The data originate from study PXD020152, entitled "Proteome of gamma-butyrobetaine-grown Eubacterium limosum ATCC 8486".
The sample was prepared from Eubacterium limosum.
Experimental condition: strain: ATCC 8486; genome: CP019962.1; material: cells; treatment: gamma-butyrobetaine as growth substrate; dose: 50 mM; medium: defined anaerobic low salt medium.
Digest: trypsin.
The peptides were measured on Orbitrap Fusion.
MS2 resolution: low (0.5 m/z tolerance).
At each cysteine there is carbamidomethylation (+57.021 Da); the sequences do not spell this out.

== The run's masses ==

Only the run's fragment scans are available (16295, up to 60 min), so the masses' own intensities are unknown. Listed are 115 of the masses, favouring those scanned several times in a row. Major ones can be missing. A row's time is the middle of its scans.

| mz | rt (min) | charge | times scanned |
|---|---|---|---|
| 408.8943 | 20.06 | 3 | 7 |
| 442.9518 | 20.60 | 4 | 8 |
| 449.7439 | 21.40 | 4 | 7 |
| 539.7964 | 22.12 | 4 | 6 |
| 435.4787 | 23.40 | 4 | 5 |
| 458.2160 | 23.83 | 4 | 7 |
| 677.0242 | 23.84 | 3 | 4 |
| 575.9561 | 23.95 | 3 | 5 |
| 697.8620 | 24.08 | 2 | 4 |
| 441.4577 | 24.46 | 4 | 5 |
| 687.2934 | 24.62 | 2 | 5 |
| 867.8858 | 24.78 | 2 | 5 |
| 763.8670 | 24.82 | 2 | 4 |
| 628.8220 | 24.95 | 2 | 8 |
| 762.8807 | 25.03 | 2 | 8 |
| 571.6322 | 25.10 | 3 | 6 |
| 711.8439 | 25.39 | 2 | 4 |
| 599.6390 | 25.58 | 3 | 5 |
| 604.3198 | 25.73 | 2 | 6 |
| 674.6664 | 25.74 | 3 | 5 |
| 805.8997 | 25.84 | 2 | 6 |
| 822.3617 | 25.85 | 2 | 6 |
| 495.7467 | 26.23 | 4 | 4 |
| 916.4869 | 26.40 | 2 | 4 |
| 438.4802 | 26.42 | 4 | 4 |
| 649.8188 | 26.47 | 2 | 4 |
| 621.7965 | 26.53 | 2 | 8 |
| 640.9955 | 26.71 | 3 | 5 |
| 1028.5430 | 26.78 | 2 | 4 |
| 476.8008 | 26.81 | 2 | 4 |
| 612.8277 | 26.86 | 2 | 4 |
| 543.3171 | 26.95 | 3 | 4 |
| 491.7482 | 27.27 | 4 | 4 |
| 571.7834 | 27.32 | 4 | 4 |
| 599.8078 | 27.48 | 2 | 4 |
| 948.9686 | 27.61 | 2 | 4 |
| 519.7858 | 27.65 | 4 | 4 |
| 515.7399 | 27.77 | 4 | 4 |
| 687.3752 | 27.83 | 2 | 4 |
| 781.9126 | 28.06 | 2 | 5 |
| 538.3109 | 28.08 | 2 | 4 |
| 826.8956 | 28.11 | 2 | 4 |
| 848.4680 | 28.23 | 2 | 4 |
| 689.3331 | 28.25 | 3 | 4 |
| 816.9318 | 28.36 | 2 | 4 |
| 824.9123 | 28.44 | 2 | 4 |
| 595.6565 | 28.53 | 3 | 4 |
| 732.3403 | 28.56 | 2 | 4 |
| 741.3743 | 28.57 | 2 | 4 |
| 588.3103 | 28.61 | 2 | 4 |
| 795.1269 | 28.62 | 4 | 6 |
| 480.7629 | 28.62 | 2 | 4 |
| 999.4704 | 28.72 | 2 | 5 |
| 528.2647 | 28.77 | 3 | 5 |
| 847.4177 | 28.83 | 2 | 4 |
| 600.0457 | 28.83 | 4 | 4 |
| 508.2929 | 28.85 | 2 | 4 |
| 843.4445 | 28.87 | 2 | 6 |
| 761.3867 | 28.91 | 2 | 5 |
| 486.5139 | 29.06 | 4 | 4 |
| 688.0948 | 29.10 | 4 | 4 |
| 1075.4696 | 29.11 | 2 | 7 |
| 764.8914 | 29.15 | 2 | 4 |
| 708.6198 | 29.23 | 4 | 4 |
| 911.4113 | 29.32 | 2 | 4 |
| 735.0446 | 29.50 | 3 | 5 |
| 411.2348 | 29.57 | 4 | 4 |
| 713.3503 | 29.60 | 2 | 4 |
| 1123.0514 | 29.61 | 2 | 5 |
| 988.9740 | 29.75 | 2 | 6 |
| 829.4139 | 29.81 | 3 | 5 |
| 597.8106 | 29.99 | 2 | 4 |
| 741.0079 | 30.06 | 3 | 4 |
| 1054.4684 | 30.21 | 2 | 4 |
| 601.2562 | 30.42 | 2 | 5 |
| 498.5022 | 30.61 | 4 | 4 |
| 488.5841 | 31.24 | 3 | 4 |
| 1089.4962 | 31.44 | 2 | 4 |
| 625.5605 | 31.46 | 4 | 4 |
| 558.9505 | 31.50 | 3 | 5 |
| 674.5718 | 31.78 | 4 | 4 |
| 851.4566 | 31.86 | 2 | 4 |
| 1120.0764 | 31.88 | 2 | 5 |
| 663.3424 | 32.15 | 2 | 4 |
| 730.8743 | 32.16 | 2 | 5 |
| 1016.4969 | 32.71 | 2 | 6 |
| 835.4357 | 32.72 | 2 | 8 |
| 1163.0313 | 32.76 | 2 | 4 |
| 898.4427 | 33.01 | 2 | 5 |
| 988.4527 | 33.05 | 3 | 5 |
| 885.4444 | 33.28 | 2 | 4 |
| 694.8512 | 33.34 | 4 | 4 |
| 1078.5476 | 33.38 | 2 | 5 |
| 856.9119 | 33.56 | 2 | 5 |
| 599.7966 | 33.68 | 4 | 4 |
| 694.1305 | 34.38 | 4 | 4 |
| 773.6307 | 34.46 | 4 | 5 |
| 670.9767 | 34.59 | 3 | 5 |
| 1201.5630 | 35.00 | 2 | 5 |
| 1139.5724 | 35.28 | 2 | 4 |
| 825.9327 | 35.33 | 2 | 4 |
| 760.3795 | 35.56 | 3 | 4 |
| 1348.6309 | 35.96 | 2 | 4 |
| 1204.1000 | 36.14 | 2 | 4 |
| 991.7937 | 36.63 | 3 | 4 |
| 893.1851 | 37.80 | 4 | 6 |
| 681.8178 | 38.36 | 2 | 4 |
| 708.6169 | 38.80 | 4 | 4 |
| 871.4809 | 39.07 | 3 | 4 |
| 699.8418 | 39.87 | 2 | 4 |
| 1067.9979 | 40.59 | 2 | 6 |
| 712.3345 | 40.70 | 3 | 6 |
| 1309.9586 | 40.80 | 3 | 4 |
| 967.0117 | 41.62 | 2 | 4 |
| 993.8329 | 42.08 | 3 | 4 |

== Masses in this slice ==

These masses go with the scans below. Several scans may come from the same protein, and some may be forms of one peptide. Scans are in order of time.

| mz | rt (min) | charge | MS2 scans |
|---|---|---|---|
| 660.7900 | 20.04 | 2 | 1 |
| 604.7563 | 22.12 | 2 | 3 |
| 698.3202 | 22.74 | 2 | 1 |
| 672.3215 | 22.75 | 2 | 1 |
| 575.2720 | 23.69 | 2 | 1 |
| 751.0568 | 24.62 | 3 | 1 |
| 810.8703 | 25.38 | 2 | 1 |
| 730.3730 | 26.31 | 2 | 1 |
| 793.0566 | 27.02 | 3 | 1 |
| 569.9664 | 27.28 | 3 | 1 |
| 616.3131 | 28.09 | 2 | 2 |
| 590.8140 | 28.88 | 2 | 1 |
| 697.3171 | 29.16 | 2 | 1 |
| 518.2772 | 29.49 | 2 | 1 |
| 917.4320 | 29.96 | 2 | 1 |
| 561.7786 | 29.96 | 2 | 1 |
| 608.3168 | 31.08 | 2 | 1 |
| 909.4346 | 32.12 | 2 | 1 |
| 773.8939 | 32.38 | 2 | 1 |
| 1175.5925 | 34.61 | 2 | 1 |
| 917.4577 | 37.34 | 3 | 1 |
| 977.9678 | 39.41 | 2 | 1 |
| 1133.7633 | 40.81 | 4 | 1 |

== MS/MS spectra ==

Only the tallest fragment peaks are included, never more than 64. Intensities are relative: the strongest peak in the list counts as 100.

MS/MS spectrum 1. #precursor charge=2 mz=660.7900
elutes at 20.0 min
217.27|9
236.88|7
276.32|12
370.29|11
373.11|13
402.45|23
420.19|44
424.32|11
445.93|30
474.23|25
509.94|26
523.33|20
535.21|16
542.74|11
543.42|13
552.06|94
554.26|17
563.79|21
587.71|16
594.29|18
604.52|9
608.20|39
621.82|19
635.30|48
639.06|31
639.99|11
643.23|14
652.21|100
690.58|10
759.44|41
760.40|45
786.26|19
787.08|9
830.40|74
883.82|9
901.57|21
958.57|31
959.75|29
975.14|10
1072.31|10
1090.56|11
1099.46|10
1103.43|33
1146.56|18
Candidate sequences: {"FAGSGAASHDMGGR": "99%"}
Protein: Amidohydrolase 3 domain-containing protein (B2M23_10895, A0AAC9W3F4)
Assignments:
ion	m/z
precursor-H2O++	652.21
y12++	552.06
y8	830.40
y4 or b5	420.19
y7	759.44
y10	958.57
y9 or b10	901.57
y11++	523.33
b9	786.26
b13	1146.56
y5	535.21
b3	276.32
b9 isotope	787.08

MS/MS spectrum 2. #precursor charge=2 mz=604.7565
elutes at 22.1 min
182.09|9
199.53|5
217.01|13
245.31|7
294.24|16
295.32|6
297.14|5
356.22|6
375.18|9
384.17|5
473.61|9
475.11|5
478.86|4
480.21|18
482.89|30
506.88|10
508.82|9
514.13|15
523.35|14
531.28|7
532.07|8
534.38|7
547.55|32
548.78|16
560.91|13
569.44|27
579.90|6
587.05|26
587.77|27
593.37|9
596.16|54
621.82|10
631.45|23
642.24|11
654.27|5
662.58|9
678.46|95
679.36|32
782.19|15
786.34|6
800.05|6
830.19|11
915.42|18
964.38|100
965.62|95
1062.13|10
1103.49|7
Candidate sequences: {"DEN[Deamidated]GNPTGEFK": "90%", "DENGN[Deamidated]PTGEFK": "5%"}
Localization is not certain.
Protein: Amidohydrolase 3 domain-containing protein (B2M23_10895, A0AAC9W3F4)
Assignments (first sequence):
ion	m/z
y9	964.38
y6	678.46
precursor-H2O++	596.16
y10++	547.55
y6 isotope	679.36
y9++	482.89
y4	480.21
b9	915.42
y2	294.24
b5-NH3	514.13
a2	217.01
b2	245.31
b5	531.28
b8	786.34

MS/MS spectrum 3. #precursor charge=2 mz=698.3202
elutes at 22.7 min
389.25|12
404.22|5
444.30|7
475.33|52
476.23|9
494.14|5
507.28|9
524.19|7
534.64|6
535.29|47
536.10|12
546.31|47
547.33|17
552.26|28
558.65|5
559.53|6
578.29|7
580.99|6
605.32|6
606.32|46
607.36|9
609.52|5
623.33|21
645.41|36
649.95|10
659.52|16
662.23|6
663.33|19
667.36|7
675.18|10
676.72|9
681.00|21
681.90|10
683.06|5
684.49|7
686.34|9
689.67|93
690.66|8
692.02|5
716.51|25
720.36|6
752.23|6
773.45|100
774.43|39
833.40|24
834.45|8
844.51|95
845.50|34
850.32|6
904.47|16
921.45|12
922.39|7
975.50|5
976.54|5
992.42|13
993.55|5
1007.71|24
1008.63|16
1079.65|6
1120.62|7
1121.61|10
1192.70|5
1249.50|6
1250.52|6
Candidate sequences: {"CGGNYAGGLAAQEK": "99%"}
Protein: Branched-chain-amino-acid aminotransferase (B2M23_04105, A0AAC9W5C7)
Assignments:
ion	m/z
y8	773.45
y9	844.51
precursor-H2O++	689.67
y4	475.33
b5-NH3	535.29
y5	546.31
b6-NH3	606.32
y8 isotope	774.43
y9 isotope	845.50
b5	552.26
y7	716.51
y10	1007.71
b9-NH3	833.40
b6	623.33
b7-NH3	663.33
y5 isotope	547.33
y10 isotope	1008.63
b10-NH3	904.47
y6	659.52
b11	992.42
b10	921.45
b5-NH3 isotope	536.10
b4	389.25
y11	1121.61
b6-NH3 isotope	607.36
y4 isotope	476.23
b9-NH3 isotope	834.45
b12	1120.62
b10 isotope	922.39
a5	524.19
b8-NH3	720.36
b13	1249.50
b6-H2O	605.32
b9	850.32
b7-H2O	662.23
b11 isotope	993.55
y3	404.22
b11-NH3	975.50

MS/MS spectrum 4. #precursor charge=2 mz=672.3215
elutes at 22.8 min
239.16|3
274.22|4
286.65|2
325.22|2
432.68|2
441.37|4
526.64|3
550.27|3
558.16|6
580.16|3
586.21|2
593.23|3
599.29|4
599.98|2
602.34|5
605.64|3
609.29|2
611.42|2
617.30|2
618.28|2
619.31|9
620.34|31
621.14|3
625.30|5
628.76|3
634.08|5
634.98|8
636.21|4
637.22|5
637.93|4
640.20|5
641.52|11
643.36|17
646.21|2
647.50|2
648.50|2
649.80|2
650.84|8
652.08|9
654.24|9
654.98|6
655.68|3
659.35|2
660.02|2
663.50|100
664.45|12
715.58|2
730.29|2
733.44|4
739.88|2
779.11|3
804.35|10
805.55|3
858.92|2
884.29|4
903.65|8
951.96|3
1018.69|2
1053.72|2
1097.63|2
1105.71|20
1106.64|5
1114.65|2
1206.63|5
Candidate sequences: {"HTSDVACIGEVR": "98%"}
Protein: Cytidylate kinase (cmk, A0AAC9W4U7)
Assignments:
ion	m/z
precursor-H2O++	663.50
y10	1105.71
y7	804.35
y8	903.65
y10 isotope	1106.64
y11	1206.63
y2	274.22
y6	733.44
b4	441.37
b2	239.16
b6-H2O	593.23
b6	611.42

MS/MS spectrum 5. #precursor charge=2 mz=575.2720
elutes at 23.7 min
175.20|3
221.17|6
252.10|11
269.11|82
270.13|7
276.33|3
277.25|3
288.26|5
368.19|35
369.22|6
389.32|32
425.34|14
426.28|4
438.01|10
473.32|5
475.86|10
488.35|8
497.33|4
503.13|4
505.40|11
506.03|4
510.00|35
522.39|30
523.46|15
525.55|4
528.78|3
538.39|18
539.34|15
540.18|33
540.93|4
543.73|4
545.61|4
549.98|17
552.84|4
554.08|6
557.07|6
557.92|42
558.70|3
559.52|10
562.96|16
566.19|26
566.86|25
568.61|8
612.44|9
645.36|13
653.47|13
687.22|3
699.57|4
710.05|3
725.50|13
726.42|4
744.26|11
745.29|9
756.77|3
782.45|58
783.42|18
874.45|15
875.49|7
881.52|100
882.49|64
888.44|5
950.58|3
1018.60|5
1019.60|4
Candidate sequences: {"MHVEDIYSR": "99%"}
Protein: Branched-chain-amino-acid aminotransferase (B2M23_04105, A0AAC9W5C7)
Assignments:
ion	m/z
y7	881.52
b2	269.11
y7 isotope	882.49
y6	782.45
b3	368.19
y8++	510.00
precursor-H2O++	566.19
y6 isotope	783.42
y4	538.39
y3	425.34
y5	653.47
b6	725.50
b5	612.44
b3 isotope	369.22
b7	888.44
y8	1018.60
b6 isotope	726.42
y3 isotope	426.28
b4	497.33
y1	175.20

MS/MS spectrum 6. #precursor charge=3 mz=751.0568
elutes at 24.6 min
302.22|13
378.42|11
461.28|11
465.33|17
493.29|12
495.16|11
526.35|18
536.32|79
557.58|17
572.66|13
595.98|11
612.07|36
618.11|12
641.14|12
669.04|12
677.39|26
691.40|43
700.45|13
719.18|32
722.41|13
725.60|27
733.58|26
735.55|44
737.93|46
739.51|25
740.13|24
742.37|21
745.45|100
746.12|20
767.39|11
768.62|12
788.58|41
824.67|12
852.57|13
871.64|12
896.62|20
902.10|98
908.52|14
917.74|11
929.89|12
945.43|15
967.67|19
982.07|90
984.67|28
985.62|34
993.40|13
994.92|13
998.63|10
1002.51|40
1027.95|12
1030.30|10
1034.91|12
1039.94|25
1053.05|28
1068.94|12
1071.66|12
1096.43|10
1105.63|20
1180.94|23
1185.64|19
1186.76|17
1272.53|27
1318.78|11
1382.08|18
Candidate sequences: {"VVSDRPVVLTNSGGHGGWANTK": "99%"}
Protein: Amidohydrolase 3 domain-containing protein (B2M23_10895, A0AAC9W3F4)
Assignments:
ion	m/z
precursor-H2O+++	745.45
y11++	536.32
b7-H2O	735.55
b14++	691.40
b16++	788.58
b20++	1002.51
y10	984.67
b21++	1053.05
a7	725.60
y7	733.58
b11	1180.94
y12	1185.64
y10-NH3	967.67
b14	1382.08
b16+++	526.35
y12 isotope	1186.76
b5	557.58
y14++	700.45
b8 or y8-H2O	852.57
y11	1071.66
b20+++	669.04
y18+++	618.11
a8	824.67

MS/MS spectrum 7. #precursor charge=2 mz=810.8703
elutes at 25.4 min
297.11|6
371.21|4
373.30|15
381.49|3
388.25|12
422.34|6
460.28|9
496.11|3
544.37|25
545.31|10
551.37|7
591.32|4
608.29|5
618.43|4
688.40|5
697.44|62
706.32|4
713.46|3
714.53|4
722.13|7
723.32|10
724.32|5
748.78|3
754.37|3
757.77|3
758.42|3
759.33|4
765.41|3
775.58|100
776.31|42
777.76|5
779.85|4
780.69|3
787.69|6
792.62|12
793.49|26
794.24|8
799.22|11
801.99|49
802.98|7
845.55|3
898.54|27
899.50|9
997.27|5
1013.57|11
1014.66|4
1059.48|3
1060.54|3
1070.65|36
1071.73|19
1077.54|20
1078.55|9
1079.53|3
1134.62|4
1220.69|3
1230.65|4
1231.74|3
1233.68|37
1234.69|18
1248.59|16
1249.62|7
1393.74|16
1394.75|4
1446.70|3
Candidate sequences: {"NLCYGDSPGIGNPEK": "99%"}
Protein: Ferredoxin (PTZ04_05890, A0ABT5ULI7)
Assignments:
ion	m/z
y13++	697.44
precursor-H2O++	801.99
y12	1233.68
y11	1070.65
y9	898.54
y8-H2O	793.49
y5	544.37
b10	1077.54
y11 isotope	1071.73
y12 isotope	1234.69
y13	1393.74
b12	1248.59
y3	373.30
b3	388.25
y10	1013.57
b6	723.32
y5 isotope	545.31
b10 isotope	1078.55
y9 isotope	899.50
b4	551.37
b12 isotope	1249.62
b5	608.29
b6 isotope	724.32
b5-NH3	591.32
y10 isotope	1014.66
b6-NH3	706.32
y7	714.53
y13 isotope	1394.75
b12-H2O	1230.65
b3-NH3	371.21
b11	1134.62
b12-H2O isotope	1231.74
a12	1220.69
b10-H2O	1059.48
a14	1446.70

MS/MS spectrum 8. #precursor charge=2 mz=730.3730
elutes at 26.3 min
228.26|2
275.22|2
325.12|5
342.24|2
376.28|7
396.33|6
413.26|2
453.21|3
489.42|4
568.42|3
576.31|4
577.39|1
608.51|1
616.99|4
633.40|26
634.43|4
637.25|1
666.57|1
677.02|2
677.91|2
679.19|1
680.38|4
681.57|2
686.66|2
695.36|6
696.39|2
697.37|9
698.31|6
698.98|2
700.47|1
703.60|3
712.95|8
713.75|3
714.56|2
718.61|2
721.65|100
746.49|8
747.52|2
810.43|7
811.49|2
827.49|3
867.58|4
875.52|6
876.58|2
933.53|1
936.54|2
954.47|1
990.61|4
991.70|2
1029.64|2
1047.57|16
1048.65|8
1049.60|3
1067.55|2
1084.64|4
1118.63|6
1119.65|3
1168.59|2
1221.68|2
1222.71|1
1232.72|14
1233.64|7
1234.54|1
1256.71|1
Candidate sequences: {"QVNAGDEIGSITAGK": "99%"}
Protein: Amidohydrolase 3 domain-containing protein (B2M23_10895, A0AAC9W3F4)
Assignments:
ion	m/z
precursor-H2O++	721.65
y7	633.40
y11	1047.57
y13	1232.72
b7-NH3	697.37
y11 isotope	1048.65
y8	746.49
y4	376.28
b8-NH3	810.43
y13 isotope	1233.64
y12	1118.63
y9	875.52
b4-NH3	396.33
b3-NH3	325.12
y7 isotope	634.43
y10	990.61
y13++	616.99
b11	1084.64
y6	576.31
y5	489.42
b9-NH3	867.58
y12 isotope	1119.65
b5-NH3	453.21
b8	827.49
b6-NH3	568.42
b4	413.26
y8 isotope	747.52
y9 isotope	876.58
y10 isotope	991.70
b8-NH3 isotope	811.49
y3	275.22
y6 isotope	577.39
b13	1256.71

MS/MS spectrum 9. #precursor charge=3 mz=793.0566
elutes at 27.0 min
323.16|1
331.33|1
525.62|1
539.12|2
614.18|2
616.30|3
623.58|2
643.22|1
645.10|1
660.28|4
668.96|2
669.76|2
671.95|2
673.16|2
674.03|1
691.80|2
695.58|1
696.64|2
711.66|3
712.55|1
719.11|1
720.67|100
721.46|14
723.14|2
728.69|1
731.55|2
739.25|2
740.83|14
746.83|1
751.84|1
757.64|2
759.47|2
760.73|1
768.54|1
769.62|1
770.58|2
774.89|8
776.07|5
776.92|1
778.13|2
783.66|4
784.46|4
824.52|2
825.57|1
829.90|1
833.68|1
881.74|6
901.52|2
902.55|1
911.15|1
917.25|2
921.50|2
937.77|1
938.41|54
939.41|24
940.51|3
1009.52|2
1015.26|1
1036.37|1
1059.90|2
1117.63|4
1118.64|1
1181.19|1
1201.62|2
Candidate sequences: {"RGESDDYDPPKSEGIDIATAIK": "99%"}
Protein: Amidohydrolase 3 domain-containing protein (B2M23_10895, A0AAC9W3F4)
Assignments:
ion	m/z
y14++	720.67
b8	938.41
b8 isotope	939.41
y11	1117.63
b6	660.28
y6	616.30
y14-H2O++	711.66
y9	901.52
y12++	623.58
y13++	671.95
y11 isotope	1118.64
y9 isotope	902.55

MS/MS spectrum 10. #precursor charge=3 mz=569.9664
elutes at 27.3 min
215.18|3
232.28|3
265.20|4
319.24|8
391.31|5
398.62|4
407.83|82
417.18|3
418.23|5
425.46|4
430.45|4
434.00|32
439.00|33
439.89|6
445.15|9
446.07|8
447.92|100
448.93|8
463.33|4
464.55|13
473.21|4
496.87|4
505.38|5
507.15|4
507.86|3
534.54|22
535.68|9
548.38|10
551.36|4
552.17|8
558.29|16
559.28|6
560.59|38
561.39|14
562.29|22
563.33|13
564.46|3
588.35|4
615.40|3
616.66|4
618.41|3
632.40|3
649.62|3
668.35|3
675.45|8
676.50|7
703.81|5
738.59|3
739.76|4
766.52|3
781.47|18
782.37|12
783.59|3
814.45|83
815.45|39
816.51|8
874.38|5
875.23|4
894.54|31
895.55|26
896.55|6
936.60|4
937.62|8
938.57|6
Candidate sequences: {"TMAHVQILPEDGIQR": "99%"}
Protein: Amidohydrolase 3 domain-containing protein (B2M23_10895, A0AAC9W3F4)
Assignments:
ion	m/z
b8++	447.92
y7	814.45
y7++	407.83
y7 isotope	815.45
b10++	560.59
b8-H2O++	439.00
b8	894.54
b7	781.47
y8++	464.55
b10-H2O++ or b10-NH3++	552.17
b7++	391.31
y5	588.35
y4	473.21
b6	668.35
b2-H2O	215.18
y13++	738.59
b11++	618.41

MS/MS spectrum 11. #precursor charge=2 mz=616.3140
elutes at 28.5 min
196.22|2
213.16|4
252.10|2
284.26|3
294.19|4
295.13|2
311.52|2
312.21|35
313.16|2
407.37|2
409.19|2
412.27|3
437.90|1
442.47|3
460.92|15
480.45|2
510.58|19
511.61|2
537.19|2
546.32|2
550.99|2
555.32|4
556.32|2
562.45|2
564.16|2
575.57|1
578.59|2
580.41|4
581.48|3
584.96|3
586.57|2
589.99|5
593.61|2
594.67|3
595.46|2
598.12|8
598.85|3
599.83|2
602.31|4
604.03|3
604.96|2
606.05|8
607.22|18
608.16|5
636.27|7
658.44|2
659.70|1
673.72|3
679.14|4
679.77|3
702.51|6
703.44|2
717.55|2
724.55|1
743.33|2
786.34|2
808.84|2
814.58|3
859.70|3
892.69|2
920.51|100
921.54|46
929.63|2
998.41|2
Candidate sequences: {"DPVPVDEFVSK": "99%"}
Protein: Amidohydrolase 3 domain-containing protein (B2M23_10895, A0AAC9W3F4)
Assignments:
ion	m/z
y8	920.51
y8 isotope	921.54
b3	312.21
y9++	510.58
precursor-H2O++	607.22
y8++	460.92
b2	213.16
b3-H2O	294.19
y7++	412.27
a3	284.26
b4	409.19

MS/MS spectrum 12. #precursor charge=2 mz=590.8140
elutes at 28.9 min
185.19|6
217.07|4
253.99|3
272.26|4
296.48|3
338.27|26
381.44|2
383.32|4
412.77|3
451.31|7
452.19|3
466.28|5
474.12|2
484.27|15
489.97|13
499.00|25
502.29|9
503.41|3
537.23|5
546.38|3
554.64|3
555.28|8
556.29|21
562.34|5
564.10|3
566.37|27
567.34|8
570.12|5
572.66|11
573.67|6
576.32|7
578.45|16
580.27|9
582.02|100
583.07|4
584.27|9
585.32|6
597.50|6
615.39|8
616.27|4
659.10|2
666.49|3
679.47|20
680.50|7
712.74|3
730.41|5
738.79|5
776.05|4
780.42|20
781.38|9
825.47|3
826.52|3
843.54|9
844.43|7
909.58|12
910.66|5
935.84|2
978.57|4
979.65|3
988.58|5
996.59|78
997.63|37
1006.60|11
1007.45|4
Candidate sequences: {"AISETLDLYR": "99%"}
Protein: Amidohydrolase 3 domain-containing protein (B2M23_10895, A0AAC9W3F4)
Assignments:
ion	m/z
precursor-H2O++	582.02
y8	996.59
y8 isotope	997.63
y4	566.37
y2	338.27
y8++	499.00
y5	679.47
y6	780.42
b5-H2O	484.27
y8-H2O++	489.97
y7	909.58
b9	1006.60
b5	502.29
y6 isotope	781.38
b8	843.54
b6	615.39
y4 isotope	567.34
y3	451.31
y5 isotope	680.50
b6-H2O	597.50
b2	185.19
b7	730.41
b9-H2O	988.58
y7 isotope	910.66
b3	272.26
b9 isotope	1007.45
b4-H2O	383.32
b6 isotope	616.27
b5 isotope	503.41
b8-H2O	825.47

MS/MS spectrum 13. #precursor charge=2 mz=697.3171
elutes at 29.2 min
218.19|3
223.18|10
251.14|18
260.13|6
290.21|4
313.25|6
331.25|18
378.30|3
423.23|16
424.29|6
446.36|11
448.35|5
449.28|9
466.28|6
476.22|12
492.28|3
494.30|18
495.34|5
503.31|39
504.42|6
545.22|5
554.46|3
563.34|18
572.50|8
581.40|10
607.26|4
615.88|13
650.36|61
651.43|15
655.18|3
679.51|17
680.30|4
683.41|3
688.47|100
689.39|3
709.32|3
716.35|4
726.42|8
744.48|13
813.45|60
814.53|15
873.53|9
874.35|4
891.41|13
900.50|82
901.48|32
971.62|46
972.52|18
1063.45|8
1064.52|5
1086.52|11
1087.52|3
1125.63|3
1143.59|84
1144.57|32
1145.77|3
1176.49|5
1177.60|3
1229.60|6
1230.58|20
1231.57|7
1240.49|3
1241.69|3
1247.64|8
Candidate sequences: {"YSGDASYFGDLAK": "99%"}
Protein: YozE family protein (B2M23_17465, A0AAC9W4I5)
Assignments:
ion	m/z
precursor-H2O++	688.47
y11	1143.59
y8	900.50
y6	650.36
y7	813.45
y9	971.62
y5	503.31
y11 isotope	1144.57
y8 isotope	901.48
y12	1230.58
b6-H2O or y11-H2O++	563.34
b5	494.30
b2	251.14
y3	331.25
y9 isotope	972.52
b4	423.23
y7 isotope	814.53
y6 isotope	651.43
b7	744.48
b8	891.41
y12++	615.88
b5-H2O	476.22
y10	1086.52
y4	446.36
a2	223.18
b6	581.40
b8-H2O	873.53
b7-H2O	726.42
b10	1063.45
y11++	572.50
b12	1247.64
y12 isotope	1231.57
b4 isotope	424.29
b12-H2O	1229.60
y5 isotope	504.42
a5	466.28
y3-H2O	313.25
b10 isotope	1064.52
b11	1176.49
b5 isotope	495.34
b8-H2O isotope	874.35
a7	716.35
b3-H2O	290.21
b11 isotope	1177.60
y11-H2O	1125.63
y10 isotope	1087.52
y2	218.19

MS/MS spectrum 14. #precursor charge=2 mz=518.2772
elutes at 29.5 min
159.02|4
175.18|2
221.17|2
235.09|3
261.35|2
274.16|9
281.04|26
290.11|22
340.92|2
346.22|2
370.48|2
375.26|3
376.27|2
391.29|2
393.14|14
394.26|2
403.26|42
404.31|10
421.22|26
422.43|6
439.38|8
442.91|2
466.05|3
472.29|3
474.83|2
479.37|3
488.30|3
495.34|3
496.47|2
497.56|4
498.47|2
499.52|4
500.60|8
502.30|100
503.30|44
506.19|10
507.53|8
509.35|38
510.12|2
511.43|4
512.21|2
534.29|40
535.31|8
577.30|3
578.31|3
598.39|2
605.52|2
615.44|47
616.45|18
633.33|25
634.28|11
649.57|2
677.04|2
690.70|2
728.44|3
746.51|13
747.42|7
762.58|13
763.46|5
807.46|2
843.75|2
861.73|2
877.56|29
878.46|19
Candidate sequences: {"SADFIVLDR": "99%"}
Protein: Amidohydrolase 3 domain-containing protein (B2M23_10895, A0AAC9W3F4)
Assignments:
ion	m/z
y4	502.30
y5	615.44
y4 isotope	503.30
y3	403.26
b5	534.29
precursor-H2O++	509.35
y7	877.56
b4	421.22
b6	633.33
y2	290.11
y7 isotope	878.46
y5 isotope	616.45
y6	762.58
b7	746.51
b6 isotope	634.28
y3 isotope	404.31
b3	274.16
b5 isotope	535.31
y7++	439.38
b7 isotope	747.42
y6 isotope	763.46
b2	159.02
b7-H2O	728.44
y8++	474.83
y1	175.18

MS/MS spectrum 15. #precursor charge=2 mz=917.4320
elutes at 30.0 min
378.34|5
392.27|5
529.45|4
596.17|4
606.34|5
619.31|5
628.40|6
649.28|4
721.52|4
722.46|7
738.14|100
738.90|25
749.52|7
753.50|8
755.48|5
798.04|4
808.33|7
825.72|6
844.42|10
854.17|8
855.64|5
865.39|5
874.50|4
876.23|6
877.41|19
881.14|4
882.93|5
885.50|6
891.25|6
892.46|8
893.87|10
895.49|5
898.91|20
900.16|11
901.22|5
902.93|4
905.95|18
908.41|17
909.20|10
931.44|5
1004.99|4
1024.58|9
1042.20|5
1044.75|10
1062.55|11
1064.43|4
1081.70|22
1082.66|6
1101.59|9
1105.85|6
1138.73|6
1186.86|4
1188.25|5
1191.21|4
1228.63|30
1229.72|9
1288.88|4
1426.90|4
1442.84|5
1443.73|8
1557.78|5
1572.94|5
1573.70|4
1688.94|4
Candidate sequences: {"IYDTLFGM[Oxidation]QTGTVEDK": "99%"}
Protein: Branched-chain-amino-acid aminotransferase (B2M23_04105, A0AAC9W5C7)
Assignments:
ion	m/z
y11	1228.63
y10	1081.70
y8	877.41
precursor-H2O++	908.41
y11 isotope	1229.72
y9	1024.58
b13	1443.73
b6	753.50
y7	749.52
y10 isotope	1082.66
y14	1557.78
y13	1442.84
b14	1572.94
b3	392.27
b5	606.34
b13-NH3	1426.90

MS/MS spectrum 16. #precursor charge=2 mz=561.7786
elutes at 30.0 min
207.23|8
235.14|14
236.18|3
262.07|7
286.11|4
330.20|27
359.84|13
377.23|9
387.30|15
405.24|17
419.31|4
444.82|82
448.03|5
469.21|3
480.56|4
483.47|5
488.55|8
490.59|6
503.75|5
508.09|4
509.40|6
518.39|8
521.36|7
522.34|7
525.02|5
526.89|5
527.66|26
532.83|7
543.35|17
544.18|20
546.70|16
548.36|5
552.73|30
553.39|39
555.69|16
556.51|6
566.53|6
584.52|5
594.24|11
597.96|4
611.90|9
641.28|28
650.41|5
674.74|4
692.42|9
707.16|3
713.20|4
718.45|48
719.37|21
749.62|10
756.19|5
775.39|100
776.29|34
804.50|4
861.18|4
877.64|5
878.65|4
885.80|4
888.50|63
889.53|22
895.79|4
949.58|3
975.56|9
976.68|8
Candidate sequences: {"FSIGPVEMDK": "95%"}
Protein: Filamentous hemagglutinin (B2M23_11435, A0AAC9W3P8)
Assignments:
ion	m/z
y7	775.39
y8++	444.82
y8	888.50
y6	718.45
y7 isotope	776.29
precursor-H2O++	552.73
b3-H2O	330.20
y8 isotope	889.53
y6 isotope	719.37
b4	405.24
b4-H2O	387.30
b2	235.14
y6++	359.84
y9	975.56
a4	377.23
a2	207.23
y9++	488.55
y2	262.07

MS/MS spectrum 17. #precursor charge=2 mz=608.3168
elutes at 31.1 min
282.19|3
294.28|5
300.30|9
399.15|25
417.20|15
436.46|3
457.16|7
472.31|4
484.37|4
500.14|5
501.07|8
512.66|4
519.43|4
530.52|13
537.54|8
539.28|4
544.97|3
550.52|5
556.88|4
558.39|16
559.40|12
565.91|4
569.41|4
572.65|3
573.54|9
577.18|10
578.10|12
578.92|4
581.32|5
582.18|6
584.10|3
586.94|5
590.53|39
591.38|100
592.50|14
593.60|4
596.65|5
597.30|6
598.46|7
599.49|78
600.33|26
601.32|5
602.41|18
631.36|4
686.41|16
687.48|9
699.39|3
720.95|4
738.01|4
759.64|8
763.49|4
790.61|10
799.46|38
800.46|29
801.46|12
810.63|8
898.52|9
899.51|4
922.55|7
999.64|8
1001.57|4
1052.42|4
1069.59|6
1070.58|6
Candidate sequences: {"DTTVLQTYFK": "99%"}
Protein: Amidohydrolase 3 domain-containing protein (B2M23_10895, A0AAC9W3F4)
Assignments:
ion	m/z
precursor-H2O++	599.49
y6	799.46
b4-H2O	399.15
y5	686.41
y4	558.39
b4	417.20
y7	898.52
y5 isotope	687.48
b3-H2O	300.30
y8	999.64
y3	457.16
b8	922.55
b9	1069.59
y2	294.28
y7 isotope	899.51

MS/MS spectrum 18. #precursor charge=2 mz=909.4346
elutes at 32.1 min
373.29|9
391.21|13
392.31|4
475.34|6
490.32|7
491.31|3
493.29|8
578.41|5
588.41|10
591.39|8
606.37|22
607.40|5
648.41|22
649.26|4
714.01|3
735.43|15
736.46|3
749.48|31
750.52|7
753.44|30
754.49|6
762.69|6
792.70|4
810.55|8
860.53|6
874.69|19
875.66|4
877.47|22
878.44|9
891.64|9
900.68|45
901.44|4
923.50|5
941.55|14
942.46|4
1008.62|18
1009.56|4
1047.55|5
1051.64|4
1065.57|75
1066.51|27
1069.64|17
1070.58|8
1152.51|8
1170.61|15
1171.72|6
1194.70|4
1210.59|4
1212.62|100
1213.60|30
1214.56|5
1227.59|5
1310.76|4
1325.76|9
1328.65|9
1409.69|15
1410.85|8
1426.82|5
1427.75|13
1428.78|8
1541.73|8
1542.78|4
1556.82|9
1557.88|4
Compared with scan 15, the neutral mass is about 15.99 Da lighter. Shared peaks include that scan's b5, b6, y7 and y8. Shifted by that mass: that scan's b13 to 1427.75, b14 to 1556.82, y9 to 1008.62, y10 to 1065.57, y11 to 1212.62.
Candidate sequences: {"IYDTLFGMQTGTVEDK": "99%"}
Protein: Branched-chain-amino-acid aminotransferase (B2M23_04105, A0AAC9W5C7)
Assignments:
ion	m/z
y11	1212.62
y10	1065.57
precursor-H2O++	900.68
y7	749.48
y11 isotope	1213.60
b6	753.44
y10 isotope	1066.51
y8	877.47
b5	606.37
y6	648.41
y9	1008.62
b9	1069.64
b10	1170.61
b6-H2O	735.43
b13-H2O or y13-NH3	1409.69
b8	941.55
b13	1427.75
y3	391.21
b5-H2O	588.41
y8 isotope	878.44
b14	1556.82
y3-H2O	373.29
b12	1328.65
y12	1325.76
b10-H2O	1152.51
b9 isotope	1070.58
b7	810.55
b13 isotope	1428.78
b4	493.29
y5	591.39
y14	1541.73
y7 isotope	750.52
y4	490.32
y8-NH3	860.53
b4-H2O	475.34
b6 isotope	754.49
b10 isotope	1171.72
y13	1426.82
b5 isotope	607.40
b11	1227.59
y10-H2O	1047.55
b8-H2O	923.50
a5	578.41
b12-H2O	1310.76
b14 isotope	1557.88
y14 isotope	1542.78
b8 isotope	942.46
y6 isotope	649.26
y9 isotope	1009.56
y11-H2O	1194.70
b9-H2O	1051.64
b11-NH3	1210.59
y13++	714.01

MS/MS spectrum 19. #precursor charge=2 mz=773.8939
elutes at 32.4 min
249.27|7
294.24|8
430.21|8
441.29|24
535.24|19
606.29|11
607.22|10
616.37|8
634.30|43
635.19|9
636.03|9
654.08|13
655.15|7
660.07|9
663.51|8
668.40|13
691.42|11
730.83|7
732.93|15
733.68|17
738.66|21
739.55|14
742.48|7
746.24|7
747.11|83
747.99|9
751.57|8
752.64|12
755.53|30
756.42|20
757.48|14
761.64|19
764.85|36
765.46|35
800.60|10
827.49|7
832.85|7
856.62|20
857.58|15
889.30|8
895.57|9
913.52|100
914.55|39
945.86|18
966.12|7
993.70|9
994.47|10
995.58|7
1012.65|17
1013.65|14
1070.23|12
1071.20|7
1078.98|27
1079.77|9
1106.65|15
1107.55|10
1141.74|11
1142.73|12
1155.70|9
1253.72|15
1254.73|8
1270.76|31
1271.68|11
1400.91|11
Candidate sequences: {"YIEEVGTSNIFFK": "99%"}
Protein: Branched-chain-amino-acid aminotransferase (B2M23_04105, A0AAC9W5C7)
Assignments:
ion	m/z
y8	913.52
b5	634.30
y8 isotope	914.55
precursor-H2O++	764.85
y11	1270.76
y6	755.53
y3	441.29
y7	856.62
b4	535.24
y9	1012.65
b10	1106.65
b11	1253.72
y9 isotope	1013.65
y5	668.40
y10	1141.74
b6	691.42
b12	1400.91
y11 isotope	1271.68
b10 isotope	1107.55
b5 isotope	635.19
y8-H2O	895.57
y2	294.24
b11 isotope	1254.73
b5-H2O	616.37
a2	249.27

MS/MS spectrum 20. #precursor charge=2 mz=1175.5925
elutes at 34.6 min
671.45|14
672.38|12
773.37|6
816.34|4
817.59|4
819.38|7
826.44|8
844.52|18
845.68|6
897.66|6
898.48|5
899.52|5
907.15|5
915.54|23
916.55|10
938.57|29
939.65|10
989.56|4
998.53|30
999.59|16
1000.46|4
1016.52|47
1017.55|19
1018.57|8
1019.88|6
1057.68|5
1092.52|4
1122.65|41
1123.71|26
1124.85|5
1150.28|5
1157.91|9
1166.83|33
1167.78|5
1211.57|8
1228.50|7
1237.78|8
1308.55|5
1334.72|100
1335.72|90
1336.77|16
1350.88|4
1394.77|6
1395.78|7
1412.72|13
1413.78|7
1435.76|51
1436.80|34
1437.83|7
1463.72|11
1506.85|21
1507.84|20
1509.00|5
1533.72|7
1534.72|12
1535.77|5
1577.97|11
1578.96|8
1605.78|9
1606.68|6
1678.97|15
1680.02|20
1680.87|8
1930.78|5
Candidate sequences: {"ALEMAGVTAATPDPSPGISYFVR": "90%"}
Protein: Amidohydrolase 3 domain-containing protein (B2M23_10895, A0AAC9W3F4)
Assignments:
ion	m/z
y12	1334.72
y12 isotope	1335.72
y13	1435.76
b11	1016.52
y10	1122.65
y13 isotope	1436.80
precursor-H2O++	1166.83
b11-H2O	998.53
y8	938.57
y10 isotope	1123.71
b10	915.54
y14	1506.85
b18	1680.02
y14 isotope	1507.84
b11 isotope	1017.55
b9	844.52
b11-H2O isotope	999.59
y16	1678.97
y5	671.45
b15	1412.72
b7	672.38
y15	1577.97
b10 isotope	916.55
y8 isotope	939.65
y15 isotope	1578.96
b18 isotope	1680.87
y11	1237.78
b9-H2O	826.44
b15 isotope	1413.78
b13	1228.50
b10-H2O	897.66
b9 isotope	845.68
b8	773.37
b15-H2O	1394.77

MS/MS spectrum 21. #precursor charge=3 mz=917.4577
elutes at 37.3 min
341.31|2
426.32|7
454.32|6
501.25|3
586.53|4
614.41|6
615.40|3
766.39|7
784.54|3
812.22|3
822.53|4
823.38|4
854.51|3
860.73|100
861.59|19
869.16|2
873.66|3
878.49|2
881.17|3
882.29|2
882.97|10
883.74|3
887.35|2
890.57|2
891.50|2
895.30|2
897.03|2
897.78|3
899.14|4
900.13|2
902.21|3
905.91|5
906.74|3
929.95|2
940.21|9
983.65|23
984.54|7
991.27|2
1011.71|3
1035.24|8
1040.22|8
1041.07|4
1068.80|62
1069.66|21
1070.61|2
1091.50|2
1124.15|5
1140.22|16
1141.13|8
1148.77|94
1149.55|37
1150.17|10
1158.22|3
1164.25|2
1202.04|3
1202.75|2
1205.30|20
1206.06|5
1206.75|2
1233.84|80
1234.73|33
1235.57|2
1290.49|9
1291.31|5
Candidate sequences: no confident match

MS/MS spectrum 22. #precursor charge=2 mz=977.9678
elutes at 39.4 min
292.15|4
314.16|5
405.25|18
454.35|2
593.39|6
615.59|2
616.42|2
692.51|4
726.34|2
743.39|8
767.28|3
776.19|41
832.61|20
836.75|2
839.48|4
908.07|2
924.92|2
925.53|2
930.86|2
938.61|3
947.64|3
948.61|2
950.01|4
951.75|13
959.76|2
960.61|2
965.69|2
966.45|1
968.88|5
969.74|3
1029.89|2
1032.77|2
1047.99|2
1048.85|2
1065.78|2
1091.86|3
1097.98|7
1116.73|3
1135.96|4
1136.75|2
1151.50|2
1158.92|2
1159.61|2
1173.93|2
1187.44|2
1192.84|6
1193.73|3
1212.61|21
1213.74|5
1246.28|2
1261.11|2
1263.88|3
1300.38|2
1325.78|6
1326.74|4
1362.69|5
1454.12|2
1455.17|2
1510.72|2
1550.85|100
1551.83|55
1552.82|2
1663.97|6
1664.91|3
Candidate sequences: {"MCIPQIDEEFVFDALK": "99%"}
Protein: Branched-chain-amino-acid aminotransferase (B2M23_04105, A0AAC9W5C7)
Assignments:
ion	m/z
y13	1550.85
y13 isotope	1551.83
y13++	776.19
y10	1212.61
y14++	832.61
b3	405.25
b6	743.39
y11	1325.78
y14	1663.97
y5	593.39
y10 isotope	1213.74
b11	1362.69
y7	839.48
b2	292.15
y11 isotope	1326.74
y6	692.51
b9	1116.73
y14 isotope	1664.91

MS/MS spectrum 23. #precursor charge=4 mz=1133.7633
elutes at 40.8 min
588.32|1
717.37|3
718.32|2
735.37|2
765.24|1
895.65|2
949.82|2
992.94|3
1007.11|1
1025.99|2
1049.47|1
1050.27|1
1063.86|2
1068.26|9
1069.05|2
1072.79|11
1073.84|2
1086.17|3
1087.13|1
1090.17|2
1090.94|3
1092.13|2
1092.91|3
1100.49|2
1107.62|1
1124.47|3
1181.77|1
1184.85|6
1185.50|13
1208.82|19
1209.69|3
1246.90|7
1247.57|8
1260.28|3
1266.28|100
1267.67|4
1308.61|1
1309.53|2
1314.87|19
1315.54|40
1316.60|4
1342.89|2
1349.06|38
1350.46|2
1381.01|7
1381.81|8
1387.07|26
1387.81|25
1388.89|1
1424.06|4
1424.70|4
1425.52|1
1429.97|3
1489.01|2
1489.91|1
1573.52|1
Candidate sequences: no peptide assigned

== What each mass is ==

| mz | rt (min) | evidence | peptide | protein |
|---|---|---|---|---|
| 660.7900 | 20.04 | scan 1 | FAGSGAASHDMGGR | Amidohydrolase 3 domain-containing protein (A0AAC9W3F4) |
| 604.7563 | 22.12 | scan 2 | DEN[Deamidated]GNPTGEFK (site uncertain) | Amidohydrolase 3 domain-containing protein (A0AAC9W3F4) |
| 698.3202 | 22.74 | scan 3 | CGGNYAGGLAAQEK | Branched-chain-amino-acid aminotransferase (A0AAC9W5C7) |
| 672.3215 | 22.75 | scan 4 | HTSDVACIGEVR | cmk |
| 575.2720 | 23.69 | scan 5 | MHVEDIYSR | Branched-chain-amino-acid aminotransferase (A0AAC9W5C7) |
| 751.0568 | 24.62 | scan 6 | VVSDRPVVLTNSGGHGGWANTK | Amidohydrolase 3 domain-containing protein (A0AAC9W3F4) |
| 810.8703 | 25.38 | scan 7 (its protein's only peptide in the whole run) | NLCYGDSPGIGNPEK | Ferredoxin (A0ABT5ULI7) (rests on one peptide) |
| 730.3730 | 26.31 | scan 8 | QVNAGDEIGSITAGK | Amidohydrolase 3 domain-containing protein (A0AAC9W3F4) |
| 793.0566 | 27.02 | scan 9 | RGESDDYDPPKSEGIDIATAIK | Amidohydrolase 3 domain-containing protein (A0AAC9W3F4) |
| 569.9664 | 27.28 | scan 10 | TMAHVQILPEDGIQR | Amidohydrolase 3 domain-containing protein (A0AAC9W3F4) |
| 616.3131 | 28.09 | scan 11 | DPVPVDEFVSK | Amidohydrolase 3 domain-containing protein (A0AAC9W3F4) |
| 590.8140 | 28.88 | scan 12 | AISETLDLYR | Amidohydrolase 3 domain-containing protein (A0AAC9W3F4) |
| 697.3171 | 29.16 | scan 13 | YSGDASYFGDLAK | YozE family protein (A0AAC9W4I5) |
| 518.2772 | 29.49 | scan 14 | SADFIVLDR | Amidohydrolase 3 domain-containing protein (A0AAC9W3F4) |
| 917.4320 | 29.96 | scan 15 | IYDTLFGM[Oxidation]QTGTVEDK | Branched-chain-amino-acid aminotransferase (A0AAC9W5C7) |
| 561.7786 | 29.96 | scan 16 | FSIGPVEMDK | Filamentous hemagglutinin (A0AAC9W3P8) |
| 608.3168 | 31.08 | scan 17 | DTTVLQTYFK | Amidohydrolase 3 domain-containing protein (A0AAC9W3F4) |
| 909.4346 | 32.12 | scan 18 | IYDTLFGMQTGTVEDK | Branched-chain-amino-acid aminotransferase (A0AAC9W5C7) |
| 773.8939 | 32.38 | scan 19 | YIEEVGTSNIFFK | Branched-chain-amino-acid aminotransferase (A0AAC9W5C7) |
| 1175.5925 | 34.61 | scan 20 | ALEMAGVTAATPDPSPGISYFVR | Amidohydrolase 3 domain-containing protein (A0AAC9W3F4) |
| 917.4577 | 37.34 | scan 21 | unlabelled | - |
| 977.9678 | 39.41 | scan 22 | MCIPQIDEEFVFDALK | Branched-chain-amino-acid aminotransferase (A0AAC9W5C7) |
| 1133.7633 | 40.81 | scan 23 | unlabelled | - |

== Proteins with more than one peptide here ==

- Scans 1, 2, 6, 8, 9, 10, 11, 12, 14, 17 and 20: 11 peptides of Amidohydrolase 3 domain-containing protein (B2M23_10895, A0AAC9W3F4). These scans cover residues 75-88, 163-218, 292-302, 378-387, 397-411, 485-506, 515-538 and 550-559 of its 574 residues.
- Scans 3, 5, 15, 18, 19 and 22: 5 peptides of Branched-chain-amino-acid aminotransferase (B2M23_04105, A0AAC9W5C7). These scans cover residues 100-115, 176-184, 195-208, 227-239 and 331-346 of its 353 residues.